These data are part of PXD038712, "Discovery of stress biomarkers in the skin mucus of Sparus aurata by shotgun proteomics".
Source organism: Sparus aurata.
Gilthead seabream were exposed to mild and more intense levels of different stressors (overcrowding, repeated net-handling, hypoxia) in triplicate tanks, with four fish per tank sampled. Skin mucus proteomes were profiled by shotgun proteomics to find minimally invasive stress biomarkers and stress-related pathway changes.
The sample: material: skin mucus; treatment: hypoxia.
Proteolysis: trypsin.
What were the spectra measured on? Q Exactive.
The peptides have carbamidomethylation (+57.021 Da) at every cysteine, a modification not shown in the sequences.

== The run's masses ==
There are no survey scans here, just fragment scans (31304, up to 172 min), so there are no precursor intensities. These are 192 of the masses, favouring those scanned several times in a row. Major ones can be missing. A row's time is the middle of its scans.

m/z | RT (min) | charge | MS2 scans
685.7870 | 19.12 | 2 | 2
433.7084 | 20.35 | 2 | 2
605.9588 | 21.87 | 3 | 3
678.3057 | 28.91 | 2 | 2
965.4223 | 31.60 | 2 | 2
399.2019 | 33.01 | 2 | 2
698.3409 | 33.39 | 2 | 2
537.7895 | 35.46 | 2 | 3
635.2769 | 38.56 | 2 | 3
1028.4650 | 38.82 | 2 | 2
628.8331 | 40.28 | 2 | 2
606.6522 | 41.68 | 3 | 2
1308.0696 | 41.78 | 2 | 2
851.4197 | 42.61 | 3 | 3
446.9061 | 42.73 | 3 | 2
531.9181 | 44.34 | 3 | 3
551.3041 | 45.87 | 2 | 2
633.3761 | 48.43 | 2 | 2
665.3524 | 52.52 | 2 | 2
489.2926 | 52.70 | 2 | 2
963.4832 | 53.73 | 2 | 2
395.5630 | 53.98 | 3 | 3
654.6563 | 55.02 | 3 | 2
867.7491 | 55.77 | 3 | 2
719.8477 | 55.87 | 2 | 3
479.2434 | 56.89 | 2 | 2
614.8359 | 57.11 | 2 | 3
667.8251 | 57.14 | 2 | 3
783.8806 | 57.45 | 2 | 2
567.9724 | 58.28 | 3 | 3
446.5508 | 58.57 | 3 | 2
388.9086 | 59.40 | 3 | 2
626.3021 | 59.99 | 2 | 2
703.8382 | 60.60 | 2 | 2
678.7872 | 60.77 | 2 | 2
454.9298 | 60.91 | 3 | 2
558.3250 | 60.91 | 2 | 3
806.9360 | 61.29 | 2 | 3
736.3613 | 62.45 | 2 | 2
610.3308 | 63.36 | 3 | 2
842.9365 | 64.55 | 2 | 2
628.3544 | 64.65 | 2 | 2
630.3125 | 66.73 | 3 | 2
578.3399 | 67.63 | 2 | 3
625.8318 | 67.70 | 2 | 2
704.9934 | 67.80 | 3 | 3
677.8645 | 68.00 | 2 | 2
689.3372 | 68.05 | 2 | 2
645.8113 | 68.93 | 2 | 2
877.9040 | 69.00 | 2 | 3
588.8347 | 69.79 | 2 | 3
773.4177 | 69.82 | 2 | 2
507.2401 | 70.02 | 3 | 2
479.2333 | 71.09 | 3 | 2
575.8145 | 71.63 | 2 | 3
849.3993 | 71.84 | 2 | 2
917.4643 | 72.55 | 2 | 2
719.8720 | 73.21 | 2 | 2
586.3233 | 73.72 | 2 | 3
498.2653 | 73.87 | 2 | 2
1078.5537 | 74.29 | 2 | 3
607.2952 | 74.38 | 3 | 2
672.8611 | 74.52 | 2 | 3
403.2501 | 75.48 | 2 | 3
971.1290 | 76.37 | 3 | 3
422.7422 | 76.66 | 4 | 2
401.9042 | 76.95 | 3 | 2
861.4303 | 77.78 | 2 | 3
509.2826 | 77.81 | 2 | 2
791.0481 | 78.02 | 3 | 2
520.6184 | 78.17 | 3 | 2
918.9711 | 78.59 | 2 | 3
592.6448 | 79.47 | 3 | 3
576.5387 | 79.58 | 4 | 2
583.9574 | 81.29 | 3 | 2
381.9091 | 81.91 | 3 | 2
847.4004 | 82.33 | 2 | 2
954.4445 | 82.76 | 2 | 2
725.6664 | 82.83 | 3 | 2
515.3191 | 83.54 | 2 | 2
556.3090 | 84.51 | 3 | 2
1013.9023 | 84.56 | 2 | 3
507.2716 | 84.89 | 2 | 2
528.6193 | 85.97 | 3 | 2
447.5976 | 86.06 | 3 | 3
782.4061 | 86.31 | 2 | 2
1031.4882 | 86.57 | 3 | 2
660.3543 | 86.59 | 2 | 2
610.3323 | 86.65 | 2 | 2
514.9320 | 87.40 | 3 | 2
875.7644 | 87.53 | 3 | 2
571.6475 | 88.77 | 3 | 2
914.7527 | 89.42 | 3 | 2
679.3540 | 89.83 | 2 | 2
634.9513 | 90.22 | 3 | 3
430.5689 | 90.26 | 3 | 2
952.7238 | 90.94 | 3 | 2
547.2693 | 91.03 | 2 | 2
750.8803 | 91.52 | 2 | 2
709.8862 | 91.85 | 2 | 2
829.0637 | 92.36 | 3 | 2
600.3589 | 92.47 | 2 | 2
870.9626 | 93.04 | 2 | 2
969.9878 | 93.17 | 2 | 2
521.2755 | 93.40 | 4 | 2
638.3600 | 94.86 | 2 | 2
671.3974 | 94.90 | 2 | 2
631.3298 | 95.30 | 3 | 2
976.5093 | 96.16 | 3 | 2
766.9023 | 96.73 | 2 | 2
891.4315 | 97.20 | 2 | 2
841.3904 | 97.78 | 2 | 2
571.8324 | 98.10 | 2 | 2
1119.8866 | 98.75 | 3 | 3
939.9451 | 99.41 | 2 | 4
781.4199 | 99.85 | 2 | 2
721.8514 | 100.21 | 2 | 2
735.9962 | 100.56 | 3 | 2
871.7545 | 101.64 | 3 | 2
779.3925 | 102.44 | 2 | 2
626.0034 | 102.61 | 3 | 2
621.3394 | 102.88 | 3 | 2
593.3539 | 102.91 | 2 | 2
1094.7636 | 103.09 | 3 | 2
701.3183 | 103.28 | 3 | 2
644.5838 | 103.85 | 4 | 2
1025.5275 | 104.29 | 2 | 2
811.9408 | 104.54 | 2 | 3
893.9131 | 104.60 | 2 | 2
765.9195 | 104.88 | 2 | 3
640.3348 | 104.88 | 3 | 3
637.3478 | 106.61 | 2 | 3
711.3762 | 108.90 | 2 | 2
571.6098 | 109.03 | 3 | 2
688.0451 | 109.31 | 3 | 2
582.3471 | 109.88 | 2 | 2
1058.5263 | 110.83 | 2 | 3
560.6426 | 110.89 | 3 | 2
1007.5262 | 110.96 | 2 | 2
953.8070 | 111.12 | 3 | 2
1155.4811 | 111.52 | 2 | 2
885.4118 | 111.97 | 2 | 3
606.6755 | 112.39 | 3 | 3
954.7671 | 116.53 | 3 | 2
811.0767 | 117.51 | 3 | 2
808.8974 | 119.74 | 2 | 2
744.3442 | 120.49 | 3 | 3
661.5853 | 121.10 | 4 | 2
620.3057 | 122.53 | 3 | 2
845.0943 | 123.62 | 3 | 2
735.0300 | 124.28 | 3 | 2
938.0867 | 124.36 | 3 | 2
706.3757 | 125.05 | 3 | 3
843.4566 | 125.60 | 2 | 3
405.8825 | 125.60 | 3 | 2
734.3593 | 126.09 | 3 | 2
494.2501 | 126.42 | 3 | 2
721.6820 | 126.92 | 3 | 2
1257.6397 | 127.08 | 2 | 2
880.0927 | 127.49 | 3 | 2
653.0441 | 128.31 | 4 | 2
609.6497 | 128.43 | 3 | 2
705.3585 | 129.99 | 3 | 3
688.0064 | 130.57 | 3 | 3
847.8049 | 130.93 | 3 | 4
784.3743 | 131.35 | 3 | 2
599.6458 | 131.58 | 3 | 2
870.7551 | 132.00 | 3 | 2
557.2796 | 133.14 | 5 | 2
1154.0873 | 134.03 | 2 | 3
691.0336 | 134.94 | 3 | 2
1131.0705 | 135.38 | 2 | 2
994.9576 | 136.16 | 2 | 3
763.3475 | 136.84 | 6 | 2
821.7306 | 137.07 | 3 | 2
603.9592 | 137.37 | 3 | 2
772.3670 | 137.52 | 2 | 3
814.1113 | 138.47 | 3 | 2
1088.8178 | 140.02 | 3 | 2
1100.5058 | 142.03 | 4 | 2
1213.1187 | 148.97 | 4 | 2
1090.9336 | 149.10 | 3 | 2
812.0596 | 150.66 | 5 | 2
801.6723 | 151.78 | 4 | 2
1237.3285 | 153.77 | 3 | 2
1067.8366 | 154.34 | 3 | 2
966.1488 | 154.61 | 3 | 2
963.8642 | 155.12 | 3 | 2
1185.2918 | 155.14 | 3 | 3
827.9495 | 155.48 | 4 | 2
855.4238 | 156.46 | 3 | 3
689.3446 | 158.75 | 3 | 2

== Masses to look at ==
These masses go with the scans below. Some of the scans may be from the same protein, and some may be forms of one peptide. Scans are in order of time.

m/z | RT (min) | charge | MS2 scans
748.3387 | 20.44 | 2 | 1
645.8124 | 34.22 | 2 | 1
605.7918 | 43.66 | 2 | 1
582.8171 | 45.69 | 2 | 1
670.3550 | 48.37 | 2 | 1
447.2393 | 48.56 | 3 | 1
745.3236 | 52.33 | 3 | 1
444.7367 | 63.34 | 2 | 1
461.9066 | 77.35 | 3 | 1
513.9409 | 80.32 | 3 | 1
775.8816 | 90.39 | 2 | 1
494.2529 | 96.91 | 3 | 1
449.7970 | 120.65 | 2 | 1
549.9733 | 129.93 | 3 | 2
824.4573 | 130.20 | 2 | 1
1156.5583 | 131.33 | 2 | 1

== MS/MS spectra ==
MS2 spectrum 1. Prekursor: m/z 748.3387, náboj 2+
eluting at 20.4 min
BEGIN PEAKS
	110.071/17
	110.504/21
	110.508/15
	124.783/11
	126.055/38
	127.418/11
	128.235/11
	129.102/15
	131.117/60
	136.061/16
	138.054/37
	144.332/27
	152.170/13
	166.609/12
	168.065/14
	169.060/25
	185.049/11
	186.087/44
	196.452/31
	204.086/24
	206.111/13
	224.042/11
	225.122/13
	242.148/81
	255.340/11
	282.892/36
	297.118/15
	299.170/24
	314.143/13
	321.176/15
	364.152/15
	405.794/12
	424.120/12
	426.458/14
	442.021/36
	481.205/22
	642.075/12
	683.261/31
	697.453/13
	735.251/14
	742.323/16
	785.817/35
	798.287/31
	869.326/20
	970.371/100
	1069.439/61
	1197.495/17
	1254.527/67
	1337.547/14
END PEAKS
Best candidate: LQGQVTADSDCSSK
Confidence: almost certain
Protein: Thyroid hormone receptor interactor 11 (TRIP11, A0A671X5V3)
Identified fragments:
129.10 → y1-H2O
225.12 → b2-NH3
242.15 → b2
299.17 → b3
314.14 → internal QGQ
321.18 → y3
481.21 → y4
683.26 → y6
798.29 → y7
869.33 → y8
970.37 → y9
1069.44 → y10
1197.50 → y11
1254.53 → y12

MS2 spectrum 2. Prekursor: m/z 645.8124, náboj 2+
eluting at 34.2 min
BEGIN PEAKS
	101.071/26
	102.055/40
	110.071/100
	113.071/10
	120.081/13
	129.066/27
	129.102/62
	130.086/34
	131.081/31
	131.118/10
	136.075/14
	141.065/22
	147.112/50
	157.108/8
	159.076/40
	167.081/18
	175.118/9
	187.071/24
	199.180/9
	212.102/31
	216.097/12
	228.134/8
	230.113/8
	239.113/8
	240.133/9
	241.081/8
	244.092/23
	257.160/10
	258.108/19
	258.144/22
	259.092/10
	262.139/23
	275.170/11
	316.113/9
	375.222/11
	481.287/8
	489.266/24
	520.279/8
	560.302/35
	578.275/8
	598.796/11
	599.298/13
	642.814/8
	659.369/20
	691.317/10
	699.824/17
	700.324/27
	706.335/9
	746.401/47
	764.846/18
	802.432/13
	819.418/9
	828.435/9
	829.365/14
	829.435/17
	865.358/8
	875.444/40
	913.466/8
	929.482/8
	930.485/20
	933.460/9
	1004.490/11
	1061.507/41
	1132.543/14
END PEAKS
Best candidate: ASAGEESVANLDK
Confidence: almost certain
Protein: Succinate dehydrogenase [ubiquinone] flavoprotein subunit, mitochondrial (SDHA, A0A0F6MX15)
Identified fragments:
102.06 → immonium E
129.10 → y1-H2O
130.09 → y1-NH3
131.08 → a2
141.07 → b2-H2O
147.11 → y1
159.08 → b2
212.10 → b3-H2O
216.10 → internal SAG
230.11 → b3
240.13 → internal SVA-H2O
258.11 → internal AGE
258.14 → internal SVA
262.14 → y2
316.11 → internal GEE
375.22 → y3
489.27 → y4
560.30 → y5
659.37 → y6
746.40 → y7
875.44 → y8
1004.49 → y9
1061.51 → y10
1132.54 → y11

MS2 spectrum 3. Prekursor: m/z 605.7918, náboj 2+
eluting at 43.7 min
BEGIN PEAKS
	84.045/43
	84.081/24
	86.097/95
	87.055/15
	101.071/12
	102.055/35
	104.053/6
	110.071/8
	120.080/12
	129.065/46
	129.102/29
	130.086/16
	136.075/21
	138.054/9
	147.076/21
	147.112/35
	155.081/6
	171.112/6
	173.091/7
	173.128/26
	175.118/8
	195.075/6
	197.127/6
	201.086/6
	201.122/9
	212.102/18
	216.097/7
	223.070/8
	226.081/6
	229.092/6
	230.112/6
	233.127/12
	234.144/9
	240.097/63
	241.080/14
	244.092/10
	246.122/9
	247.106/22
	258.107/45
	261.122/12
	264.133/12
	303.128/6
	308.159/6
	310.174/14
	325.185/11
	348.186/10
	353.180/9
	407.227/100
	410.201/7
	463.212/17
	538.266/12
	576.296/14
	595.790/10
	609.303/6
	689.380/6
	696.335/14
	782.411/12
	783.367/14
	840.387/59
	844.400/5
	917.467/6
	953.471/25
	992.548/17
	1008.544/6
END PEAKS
Best candidate: EQIGSSAMPYK
Confidence: almost certain
Protein: Adenylosuccinate lyase (ADSL, A0A671WJR6)
Identified fragments:
84.05 → immonium E-H2O
84.08 → immonium K-NH3
86.10 → immonium L/I
101.07 → immonium Q
102.06 → a1
104.05 → immonium M
129.10 → y1-H2O
130.09 → y1-NH3
136.08 → immonium Y
147.11 → y1
171.11 → internal IG
230.11 → a2
233.13 → internal PY-CO
240.10 → b2-H2O
241.08 → b2-NH3
258.11 → b2
261.12 → internal PY
303.13 → internal GSSA
310.17 → y2
353.18 → b3-H2O
407.23 → y3
410.20 → b4-H2O
538.27 → y4
609.30 → y5
696.34 → y6
783.37 → y7
840.39 → y8
953.47 → y9

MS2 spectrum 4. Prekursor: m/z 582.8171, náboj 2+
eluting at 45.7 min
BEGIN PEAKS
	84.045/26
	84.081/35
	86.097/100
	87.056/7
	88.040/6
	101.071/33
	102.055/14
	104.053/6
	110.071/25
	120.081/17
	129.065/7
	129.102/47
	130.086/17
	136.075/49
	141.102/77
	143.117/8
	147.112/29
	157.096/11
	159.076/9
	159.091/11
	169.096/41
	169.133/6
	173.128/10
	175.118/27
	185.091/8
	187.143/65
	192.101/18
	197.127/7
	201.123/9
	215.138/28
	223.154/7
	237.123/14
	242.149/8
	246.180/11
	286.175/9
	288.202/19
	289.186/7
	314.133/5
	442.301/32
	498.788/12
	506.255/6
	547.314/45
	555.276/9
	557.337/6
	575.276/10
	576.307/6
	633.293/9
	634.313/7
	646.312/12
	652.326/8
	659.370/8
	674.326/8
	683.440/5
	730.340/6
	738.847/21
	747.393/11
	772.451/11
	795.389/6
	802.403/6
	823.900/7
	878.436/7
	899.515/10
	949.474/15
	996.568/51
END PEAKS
Best candidate: YTQLQIEAAK
Confidence: almost certain
Protein: RNA binding motif protein 26 (RBM26, A0A671XUX3)
Identified fragments:
84.05 → immonium E-H2O
84.08 → immonium K-NH3
86.10 → immonium L/I
101.07 → immonium Q
102.06 → immonium E
129.10 → y1-H2O
130.09 → y1-NH3
136.08 → immonium Y
147.11 → y1
201.12 → y2-NH3
237.12 → a2
289.19 → y3
506.26 → b4
634.31 → b5
659.37 → y6
747.39 → b6
772.45 → y7

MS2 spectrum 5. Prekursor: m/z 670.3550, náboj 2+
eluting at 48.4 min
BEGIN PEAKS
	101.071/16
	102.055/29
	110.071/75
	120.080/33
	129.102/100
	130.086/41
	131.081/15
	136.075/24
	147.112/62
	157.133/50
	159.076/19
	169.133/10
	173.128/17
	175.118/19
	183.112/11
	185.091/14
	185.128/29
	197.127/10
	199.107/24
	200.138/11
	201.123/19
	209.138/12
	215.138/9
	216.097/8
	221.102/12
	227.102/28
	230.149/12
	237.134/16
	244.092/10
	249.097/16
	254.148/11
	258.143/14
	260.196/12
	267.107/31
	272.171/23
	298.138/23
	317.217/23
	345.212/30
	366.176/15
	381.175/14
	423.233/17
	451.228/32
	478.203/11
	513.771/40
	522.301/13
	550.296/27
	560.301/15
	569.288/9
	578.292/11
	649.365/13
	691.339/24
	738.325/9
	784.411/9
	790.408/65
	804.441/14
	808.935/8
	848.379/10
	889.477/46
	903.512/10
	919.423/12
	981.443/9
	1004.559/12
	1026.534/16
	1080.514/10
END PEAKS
Best candidate: AIEHVVMNEGLK
Confidence: almost certain
Protein: GDP-L-fucose synthase (GFUS, A0A671UWY8)
Identified fragments:
102.06 → immonium E
110.07 → immonium H
129.10 → y1-H2O
130.09 → y1-NH3
147.11 → y1
157.13 → a2
185.13 → b2
209.14 → internal HV-CO
216.10 → internal NE-CO
237.13 → internal HV
244.09 → internal NE
249.10 → internal EH-H2O
260.20 → y2
267.11 → internal EH
317.22 → y3
366.18 → internal EHV
423.23 → a4
451.23 → b4
513.77 → y9^2
522.30 → a5
550.30 → b5
560.30 → y5
569.29 → y10-H2O^2
578.29 → y10^2
649.37 → b6
691.34 → y6
790.41 → y7
889.48 → y8
1026.53 → y9
1080.51 → b10
Another precursor seems to contribute: GTTAKPVETTAPEATTLTVETTKPTK, charge 4, m/z 669.11; its peaks: b2 159.08, y3 345.21, b8 784.41, y7 804.44, y8 903.51, y9 1004.56

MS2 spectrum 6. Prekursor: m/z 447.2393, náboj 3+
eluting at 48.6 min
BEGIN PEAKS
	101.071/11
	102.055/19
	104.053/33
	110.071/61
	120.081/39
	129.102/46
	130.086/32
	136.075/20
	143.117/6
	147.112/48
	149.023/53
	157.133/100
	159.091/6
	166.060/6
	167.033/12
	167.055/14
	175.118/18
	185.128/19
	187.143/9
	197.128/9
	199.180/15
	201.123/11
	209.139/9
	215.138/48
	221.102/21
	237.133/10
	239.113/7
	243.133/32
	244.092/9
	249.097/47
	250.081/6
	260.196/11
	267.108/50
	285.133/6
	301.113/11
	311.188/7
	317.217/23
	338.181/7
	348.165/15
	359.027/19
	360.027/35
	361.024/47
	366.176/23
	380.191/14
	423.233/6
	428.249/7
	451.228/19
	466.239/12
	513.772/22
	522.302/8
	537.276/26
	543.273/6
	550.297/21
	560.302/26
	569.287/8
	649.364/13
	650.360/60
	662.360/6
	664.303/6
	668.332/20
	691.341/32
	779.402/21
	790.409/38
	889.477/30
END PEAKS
Same neutral mass as scan 5, at another charge and at about the same time. Recurring here: scan 5's y1, y2, y3, y5, y6, y7, y8 and y9^2.
Best candidate: AIEHVVMNEGLK
Confidence: almost certain
Protein: GDP-L-fucose synthase (GFUS, A0A671UWY8)
Identified fragments:
102.06 → immonium E
104.05 → immonium M
110.07 → immonium H
129.10 → y1-H2O
130.09 → y1-NH3
147.11 → y1
157.13 → a2
185.13 → b2
260.20 → y2
301.11 → internal NEG
317.22 → y3
348.17 → internal EHV-H2O
366.18 → internal EHV
380.19 → internal IEH
423.23 → a4
428.25 → y4-H2O
451.23 → b4
513.77 → y9^2
522.30 → a5
543.27 → y5-NH3
550.30 → b5
560.30 → y5
569.29 → y10-H2O^2
649.36 → b6
691.34 → y6
790.41 → y7
889.48 → y8

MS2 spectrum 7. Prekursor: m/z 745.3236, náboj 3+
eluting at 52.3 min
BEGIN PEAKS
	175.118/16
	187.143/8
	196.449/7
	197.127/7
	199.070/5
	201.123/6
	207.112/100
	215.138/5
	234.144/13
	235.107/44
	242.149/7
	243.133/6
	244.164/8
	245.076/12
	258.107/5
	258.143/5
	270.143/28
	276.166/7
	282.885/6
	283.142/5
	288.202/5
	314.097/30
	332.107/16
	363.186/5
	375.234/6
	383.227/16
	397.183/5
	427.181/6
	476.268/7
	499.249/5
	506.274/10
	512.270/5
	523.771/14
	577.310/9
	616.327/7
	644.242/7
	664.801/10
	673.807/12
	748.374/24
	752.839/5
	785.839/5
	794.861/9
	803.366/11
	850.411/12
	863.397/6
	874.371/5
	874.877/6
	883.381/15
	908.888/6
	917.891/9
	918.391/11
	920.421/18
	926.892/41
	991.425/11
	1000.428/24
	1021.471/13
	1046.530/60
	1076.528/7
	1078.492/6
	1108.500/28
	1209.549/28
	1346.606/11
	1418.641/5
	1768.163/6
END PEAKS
Best candidate: AYFSCTSAHTSTGDGNAMVTR
Confidence: almost certain
Protein: Succinate dehydrogenase [ubiquinone] flavoprotein subunit, mitochondrial (SDHA, A0A0F6MX15)
Identified fragments:
175.12 → y1
201.12 → internal VT
207.11 → a2
235.11 → b2
276.17 → y2
375.23 → y3
397.18 → internal TSAH
506.27 → y4
577.31 → y5
664.80 → y13-H2O^2
673.81 → y13^2
748.37 → y7
752.84 → y15^2
803.37 → y16^2
863.40 → y8
874.37 → y17-H2O^2
874.88 → y17-H2O^2 M+1
883.38 → y17^2
917.89 → y18-H2O^2
918.39 → y18-H2O^2 M+1
920.42 → y9
926.89 → y18^2
991.43 → y19-H2O^2
1000.43 → y19^2
1021.47 → y10
1108.50 → y11
1209.55 → y12
1346.61 → y13

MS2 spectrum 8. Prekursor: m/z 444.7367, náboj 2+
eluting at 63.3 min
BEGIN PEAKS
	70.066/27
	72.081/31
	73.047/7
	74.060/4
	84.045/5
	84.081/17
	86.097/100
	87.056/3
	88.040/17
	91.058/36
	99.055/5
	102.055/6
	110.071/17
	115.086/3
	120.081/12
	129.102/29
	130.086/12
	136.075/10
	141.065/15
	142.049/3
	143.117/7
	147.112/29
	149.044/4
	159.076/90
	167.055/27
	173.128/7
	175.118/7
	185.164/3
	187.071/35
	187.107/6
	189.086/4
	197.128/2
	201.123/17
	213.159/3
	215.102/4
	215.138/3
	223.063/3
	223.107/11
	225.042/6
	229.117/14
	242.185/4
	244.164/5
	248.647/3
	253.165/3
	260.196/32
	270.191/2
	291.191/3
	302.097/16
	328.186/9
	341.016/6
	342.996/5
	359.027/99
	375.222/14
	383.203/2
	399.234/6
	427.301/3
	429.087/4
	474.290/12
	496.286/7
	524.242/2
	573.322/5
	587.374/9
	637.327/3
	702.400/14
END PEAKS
Best candidate: DADLVDLK
Confidence: almost certain
Protein: GDP-L-fucose synthase (GFUS, A0A671UWY8)
Identified fragments:
72.08 → immonium V
84.08 → immonium K-NH3
86.10 → immonium L/I
88.04 → a1
129.10 → y1-H2O
130.09 → y1-NH3
147.11 → y1
159.08 → a2
185.16 → internal LV-CO
187.07 → b2
187.11 → internal VD-CO
201.12 → internal DL-CO
213.16 → internal LV
215.10 → internal VD
229.12 → internal DL
242.19 → y2-H2O
260.20 → y2
302.10 → b3
328.19 → internal DLV
375.22 → y3
474.29 → y4
587.37 → y5
702.40 → y6

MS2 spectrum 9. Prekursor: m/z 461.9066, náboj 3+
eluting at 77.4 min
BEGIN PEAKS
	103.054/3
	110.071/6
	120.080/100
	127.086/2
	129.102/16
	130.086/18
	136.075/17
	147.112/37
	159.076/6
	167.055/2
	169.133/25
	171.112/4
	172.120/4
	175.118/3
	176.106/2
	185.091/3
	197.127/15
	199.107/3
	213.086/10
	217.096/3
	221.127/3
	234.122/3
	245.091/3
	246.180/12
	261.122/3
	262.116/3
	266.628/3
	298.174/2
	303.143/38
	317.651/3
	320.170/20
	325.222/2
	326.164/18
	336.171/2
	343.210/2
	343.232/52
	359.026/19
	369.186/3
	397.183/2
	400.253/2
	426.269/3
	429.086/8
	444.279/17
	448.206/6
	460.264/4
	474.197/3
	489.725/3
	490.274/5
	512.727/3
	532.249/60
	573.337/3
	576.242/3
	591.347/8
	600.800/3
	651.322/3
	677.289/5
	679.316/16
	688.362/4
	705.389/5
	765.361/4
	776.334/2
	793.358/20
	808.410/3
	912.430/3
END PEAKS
Best candidate: YRPDFNFTPVK
Confidence: almost certain
Protein: GDP-L-fucose synthase (GFUS, A0A671UWY8)
Identified fragments:
120.08 → immonium F
129.10 → y1-H2O
130.09 → y1-NH3
136.08 → immonium Y
147.11 → y1
169.13 → internal PV-CO
171.11 → internal TP-CO
172.12 → y3^2
185.09 → internal PD-CO
197.13 → internal PV
199.11 → internal TP
213.09 → internal PD
234.12 → internal FN-CO
246.18 → y2
262.12 → internal FN
266.63 → b4^2
298.17 → internal TPV
303.14 → b2-NH3
320.17 → b2
325.22 → y3-H2O
343.23 → y3
369.19 → internal RPD
397.18 → b6^2
426.27 → y4-H2O
444.28 → y4
474.20 → internal PDFN
512.73 → b8-NH3^2
532.25 → b4
573.34 → y5-H2O
591.35 → y5
651.32 → a5
679.32 → b5
688.36 → y6-NH3
705.39 → y6
765.36 → a6
776.33 → b6-NH3
793.36 → b6

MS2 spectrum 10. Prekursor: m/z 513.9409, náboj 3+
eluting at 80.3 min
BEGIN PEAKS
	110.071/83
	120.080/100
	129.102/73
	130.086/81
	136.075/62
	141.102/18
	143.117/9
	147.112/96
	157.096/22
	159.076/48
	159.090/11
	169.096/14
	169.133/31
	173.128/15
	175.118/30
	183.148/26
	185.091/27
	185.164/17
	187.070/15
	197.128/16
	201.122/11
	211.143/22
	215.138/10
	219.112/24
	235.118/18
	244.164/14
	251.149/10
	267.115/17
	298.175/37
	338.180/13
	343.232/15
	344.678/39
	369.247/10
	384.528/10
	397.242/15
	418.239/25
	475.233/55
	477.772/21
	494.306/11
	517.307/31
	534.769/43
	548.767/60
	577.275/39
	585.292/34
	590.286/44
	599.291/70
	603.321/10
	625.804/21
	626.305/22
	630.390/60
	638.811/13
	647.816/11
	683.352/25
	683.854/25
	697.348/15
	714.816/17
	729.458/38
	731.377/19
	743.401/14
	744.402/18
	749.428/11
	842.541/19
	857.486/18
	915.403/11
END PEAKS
Compared with scan 9, this peptide measures about 156.10 Da heavier. Shared peaks include that scan's y1 and y3. Moved by the same mass, divided by the ion's charge: scan 9's b4^2 to 344.68 (b5^2 here), b6^2 to 475.23 (b7^2 here).
Best candidate: RYRPDFNFTPVK
Confidence: almost certain
Protein: GDP-L-fucose synthase (GFUS, A0A671UWY8)
Identified fragments:
120.08 → immonium F
129.10 → y1-H2O
130.09 → y1-NH3
136.08 → immonium Y
147.11 → y1
298.18 → internal TPV
343.23 → y3
344.68 → b5^2
475.23 → b7^2
548.77 → b8^2
590.29 → b9-H2O^2
599.29 → b9^2
638.81 → b10-H2O^2
647.82 → b10^2
683.35 → y11-H2O^2
683.85 → y11-H2O^2 M+1
697.35 → b11^2

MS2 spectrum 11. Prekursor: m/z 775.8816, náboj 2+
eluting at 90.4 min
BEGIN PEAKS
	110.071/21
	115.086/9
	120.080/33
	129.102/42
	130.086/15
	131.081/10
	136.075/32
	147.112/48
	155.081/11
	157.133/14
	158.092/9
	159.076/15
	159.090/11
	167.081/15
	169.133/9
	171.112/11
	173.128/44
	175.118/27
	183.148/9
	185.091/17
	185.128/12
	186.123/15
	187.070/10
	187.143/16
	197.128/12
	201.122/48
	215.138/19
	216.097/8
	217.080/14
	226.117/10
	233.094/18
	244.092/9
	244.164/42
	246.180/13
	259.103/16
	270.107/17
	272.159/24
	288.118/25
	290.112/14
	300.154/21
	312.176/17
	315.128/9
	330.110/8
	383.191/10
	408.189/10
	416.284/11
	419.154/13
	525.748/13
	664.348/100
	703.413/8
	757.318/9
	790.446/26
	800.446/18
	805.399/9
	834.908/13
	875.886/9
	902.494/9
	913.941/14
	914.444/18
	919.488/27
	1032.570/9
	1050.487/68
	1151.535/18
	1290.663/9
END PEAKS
Best candidate: EMSGNLESGMVAVVK
Confidence: almost certain
Protein: Annexin (LOC115571266, A0A671XDR7)
Identified fragments:
129.10 → y1-H2O
130.09 → y1-NH3
147.11 → y1
233.09 → a2
246.18 → y2
330.11 → b3-H2O
416.28 → y4
703.41 → y7
790.45 → y8
919.49 → y9
1032.57 → y10
1290.66 → y13

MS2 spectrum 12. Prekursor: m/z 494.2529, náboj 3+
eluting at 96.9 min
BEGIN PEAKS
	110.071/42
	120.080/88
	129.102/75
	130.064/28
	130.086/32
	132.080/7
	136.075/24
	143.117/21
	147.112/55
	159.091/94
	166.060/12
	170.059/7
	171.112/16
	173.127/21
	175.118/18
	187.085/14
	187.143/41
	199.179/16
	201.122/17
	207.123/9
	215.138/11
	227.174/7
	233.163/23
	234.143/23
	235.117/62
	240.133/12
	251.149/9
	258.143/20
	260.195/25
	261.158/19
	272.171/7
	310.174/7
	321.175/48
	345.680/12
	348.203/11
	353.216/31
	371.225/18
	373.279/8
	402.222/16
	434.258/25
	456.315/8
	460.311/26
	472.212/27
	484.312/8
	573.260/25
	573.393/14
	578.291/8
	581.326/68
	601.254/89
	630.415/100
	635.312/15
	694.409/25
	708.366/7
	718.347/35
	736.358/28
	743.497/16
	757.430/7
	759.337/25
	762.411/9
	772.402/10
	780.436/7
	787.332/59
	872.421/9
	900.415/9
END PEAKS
Best candidate: REGEEWIFLSSK
Confidence: almost certain
Protein: GDP-L-fucose synthase (GFUS, A0A671UWY8)
Identified fragments:
120.08 → immonium F
129.10 → y1-H2O
130.09 → y1-NH3
147.11 → y1
159.09 → immonium W
234.14 → y2
321.18 → y3
434.26 → y4
472.21 → b4
573.26 → a5
581.33 → y5
601.25 → b5
694.41 → y6
759.34 → a6
787.33 → b6
872.42 → a7
900.42 → b7

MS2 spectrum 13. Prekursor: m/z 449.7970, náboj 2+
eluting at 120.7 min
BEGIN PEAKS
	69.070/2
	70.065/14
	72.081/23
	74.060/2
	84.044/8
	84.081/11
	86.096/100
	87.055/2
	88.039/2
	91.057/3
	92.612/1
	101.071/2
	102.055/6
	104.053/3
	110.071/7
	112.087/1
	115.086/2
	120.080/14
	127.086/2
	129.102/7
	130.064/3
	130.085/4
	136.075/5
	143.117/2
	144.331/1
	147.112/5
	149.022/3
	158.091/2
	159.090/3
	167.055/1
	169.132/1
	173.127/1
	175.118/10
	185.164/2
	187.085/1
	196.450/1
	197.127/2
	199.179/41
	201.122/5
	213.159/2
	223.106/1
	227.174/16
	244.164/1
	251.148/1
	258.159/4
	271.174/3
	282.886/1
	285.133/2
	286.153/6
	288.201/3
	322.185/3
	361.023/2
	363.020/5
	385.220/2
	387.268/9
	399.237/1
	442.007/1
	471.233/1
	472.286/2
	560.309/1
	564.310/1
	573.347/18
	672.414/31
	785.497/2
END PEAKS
Best candidate: LIVWVLR
Confidence: about even
Runners-up: LLVWVLR (about even)
Protein: GDP-L-fucose synthase (GFUS, A0A671UWY8)
Identified fragments (best match):
72.08 → immonium V
86.10 → immonium L/I
112.09 → immonium R-NH3
158.09 → y1-NH3
159.09 → immonium W
175.12 → y1
185.16 → internal IV-CO
199.18 → a2
213.16 → internal IV
227.17 → b2
258.16 → internal VW-CO
271.17 → y2-NH3
286.15 → internal VW
288.20 → y2
385.22 → internal VWV
387.27 → y3
399.24 → internal IVW
573.35 → y4
672.41 → y5
785.50 → y6

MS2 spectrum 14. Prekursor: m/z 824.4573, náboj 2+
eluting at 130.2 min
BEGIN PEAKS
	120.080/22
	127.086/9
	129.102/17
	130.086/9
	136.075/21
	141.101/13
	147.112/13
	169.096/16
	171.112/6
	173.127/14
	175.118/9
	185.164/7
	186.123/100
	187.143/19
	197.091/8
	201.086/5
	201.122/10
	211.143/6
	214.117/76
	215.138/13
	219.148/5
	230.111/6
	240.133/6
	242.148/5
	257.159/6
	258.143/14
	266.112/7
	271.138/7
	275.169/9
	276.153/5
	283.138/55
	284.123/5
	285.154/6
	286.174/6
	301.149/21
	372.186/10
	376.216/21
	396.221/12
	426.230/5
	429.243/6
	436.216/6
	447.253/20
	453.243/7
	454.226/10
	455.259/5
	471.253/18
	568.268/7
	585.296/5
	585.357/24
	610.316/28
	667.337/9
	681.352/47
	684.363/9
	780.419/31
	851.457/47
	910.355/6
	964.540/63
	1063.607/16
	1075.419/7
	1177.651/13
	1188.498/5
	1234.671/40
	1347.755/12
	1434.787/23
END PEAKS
Best candidate: NVSLGNVLAVAYATQK
Confidence: almost certain
Protein: Dipeptidyl peptidase 3 (DPP3, A0A671VIP8)
Identified fragments:
129.10 → y1-H2O
130.09 → y1-NH3
136.08 → immonium Y
147.11 → y1
171.11 → internal LG
173.13 → internal SL-CO
186.12 → a2
197.09 → b2-NH3
201.12 → internal SL
214.12 → b2
230.11 → internal TQ
242.15 → internal AVA
257.16 → y2-H2O
258.14 → y2-NH3
271.14 → internal GNV
275.17 → y2
283.14 → b3-H2O
284.12 → b3-NH3
285.15 → internal LGN
301.15 → b3
372.19 → internal SLGN
376.22 → y3
396.22 → b4-H2O
426.23 → y8^2
429.24 → y4-H2O
447.25 → y4
453.24 → b5-H2O
454.23 → b5-NH3
471.25 → b5
568.27 → b6-NH3
585.30 → b6
610.32 → y5
667.34 → b7-NH3
681.35 → y6
684.36 → b7
780.42 → y7
851.46 → y8
964.54 → y9
1063.61 → y10
1177.65 → y11
1234.67 → y12
1347.76 → y13
1434.79 → y14

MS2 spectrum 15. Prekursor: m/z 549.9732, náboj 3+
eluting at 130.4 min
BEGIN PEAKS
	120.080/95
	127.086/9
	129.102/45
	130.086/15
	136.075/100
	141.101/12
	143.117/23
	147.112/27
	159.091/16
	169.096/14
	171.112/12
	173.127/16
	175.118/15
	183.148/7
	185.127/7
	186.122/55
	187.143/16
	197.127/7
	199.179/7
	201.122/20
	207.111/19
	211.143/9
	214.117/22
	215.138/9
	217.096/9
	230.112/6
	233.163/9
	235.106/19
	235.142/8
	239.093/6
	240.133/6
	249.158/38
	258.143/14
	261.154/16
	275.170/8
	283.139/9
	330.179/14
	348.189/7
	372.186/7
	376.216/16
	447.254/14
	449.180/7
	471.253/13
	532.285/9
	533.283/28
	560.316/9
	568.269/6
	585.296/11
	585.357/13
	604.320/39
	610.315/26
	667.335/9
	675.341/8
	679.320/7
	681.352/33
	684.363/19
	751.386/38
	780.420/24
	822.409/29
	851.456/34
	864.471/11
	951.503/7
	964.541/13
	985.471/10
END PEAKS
Same neutral mass as scan 14, in a different charge state and at about the same time. Recurring here: scan 14's y2, y3, y4, y5, y6, y7, y8 and y9.
Best candidate: NVSLGNVLAVAYATQK
Confidence: almost certain
Protein: Dipeptidyl peptidase 3 (DPP3, A0A671VIP8)
Identified fragments:
129.10 → y1-H2O
130.09 → y1-NH3
136.08 → immonium Y
147.11 → y1
186.12 → a2
214.12 → b2
258.14 → y2-NH3
275.17 → y2
283.14 → b3-H2O
372.19 → internal SLGN
376.22 → y3
447.25 → y4
471.25 → b5
568.27 → b6-NH3
585.30 → b6
610.32 → y5
667.34 → b7-NH3
681.35 → y6
684.36 → b7
780.42 → y7
851.46 → y8
964.54 → y9

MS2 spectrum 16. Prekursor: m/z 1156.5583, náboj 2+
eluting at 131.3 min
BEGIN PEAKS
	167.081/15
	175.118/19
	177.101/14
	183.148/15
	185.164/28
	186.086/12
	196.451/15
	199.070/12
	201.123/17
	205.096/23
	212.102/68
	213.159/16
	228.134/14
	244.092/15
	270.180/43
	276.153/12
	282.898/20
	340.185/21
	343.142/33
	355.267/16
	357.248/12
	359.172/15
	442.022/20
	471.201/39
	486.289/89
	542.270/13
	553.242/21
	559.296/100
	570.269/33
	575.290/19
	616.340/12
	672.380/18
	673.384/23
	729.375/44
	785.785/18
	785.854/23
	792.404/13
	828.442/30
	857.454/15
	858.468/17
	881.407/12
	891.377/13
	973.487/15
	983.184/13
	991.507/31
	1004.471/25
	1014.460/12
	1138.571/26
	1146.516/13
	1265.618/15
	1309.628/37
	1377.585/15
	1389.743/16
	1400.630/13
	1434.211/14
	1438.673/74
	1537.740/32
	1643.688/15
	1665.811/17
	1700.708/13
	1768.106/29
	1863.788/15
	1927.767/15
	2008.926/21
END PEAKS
Best candidate: GFVPNMQVEGNFYVNEPLEK selected as M+1
Confidence: almost certain
Protein: RNA-splicing ligase RtcB homolog (RTCB, A0A671WMT3)
Identified fragments:
177.10 → a2
205.10 → b2
276.15 → y2
340.19 → internal EPL
343.14 → internal PNM
359.17 → internal MQV
471.20 → internal PNMQ
486.29 → y4
570.27 → internal PNMQV
729.38 → y6
828.44 → y7
973.49 → y8-H2O
991.51 → y8
1004.47 → y17^2
1138.57 → y9
1309.63 → y11
1438.67 → y12
1537.74 → y13
1665.81 → y14

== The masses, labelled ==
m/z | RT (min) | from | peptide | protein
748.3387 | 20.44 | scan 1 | LQGQVTADSDCSSK | TRIP11
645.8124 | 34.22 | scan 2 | ASAGEESVANLDK | SDHA
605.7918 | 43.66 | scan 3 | EQIGSSAMPYK | ADSL
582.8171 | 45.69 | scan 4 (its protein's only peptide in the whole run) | YTQLQIEAAK | RBM26 (rests on one peptide)
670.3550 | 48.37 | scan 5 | AIEHVVMNEGLK | GFUS
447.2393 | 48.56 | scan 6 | AIEHVVMNEGLK | GFUS
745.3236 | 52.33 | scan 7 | AYFSCTSAHTSTGDGNAMVTR | SDHA
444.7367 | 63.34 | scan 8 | DADLVDLK | GFUS
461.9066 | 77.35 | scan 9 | YRPDFNFTPVK | GFUS
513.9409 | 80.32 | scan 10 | RYRPDFNFTPVK | GFUS
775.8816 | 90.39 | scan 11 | EMSGNLESGMVAVVK | Annexin (A0A671XDR7)
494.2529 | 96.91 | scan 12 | REGEEWIFLSSK | GFUS
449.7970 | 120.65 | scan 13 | LIVWVLR (I or L uncertain) | GFUS
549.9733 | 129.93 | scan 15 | NVSLGNVLAVAYATQK | DPP3
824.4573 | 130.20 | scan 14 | NVSLGNVLAVAYATQK | DPP3
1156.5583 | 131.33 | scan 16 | GFVPNMQVEGNFYVNEPLEK selected as M+1 | RTCB

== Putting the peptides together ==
- Scans 2 and 7: 2 peptides of Succinate dehydrogenase [ubiquinone] flavoprotein subunit, mitochondrial (SDHA, A0A0F6MX15). These scans cover residues 261-281 and 485-497 of its 663 residues.
- Scans 5, 6, 8, 9, 10, 12 and 13: 6 peptides of GDP-L-fucose synthase (GFUS, A0A671UWY8). These scans cover residues 24-55, 229-235 and 294-305 of its 324 residues.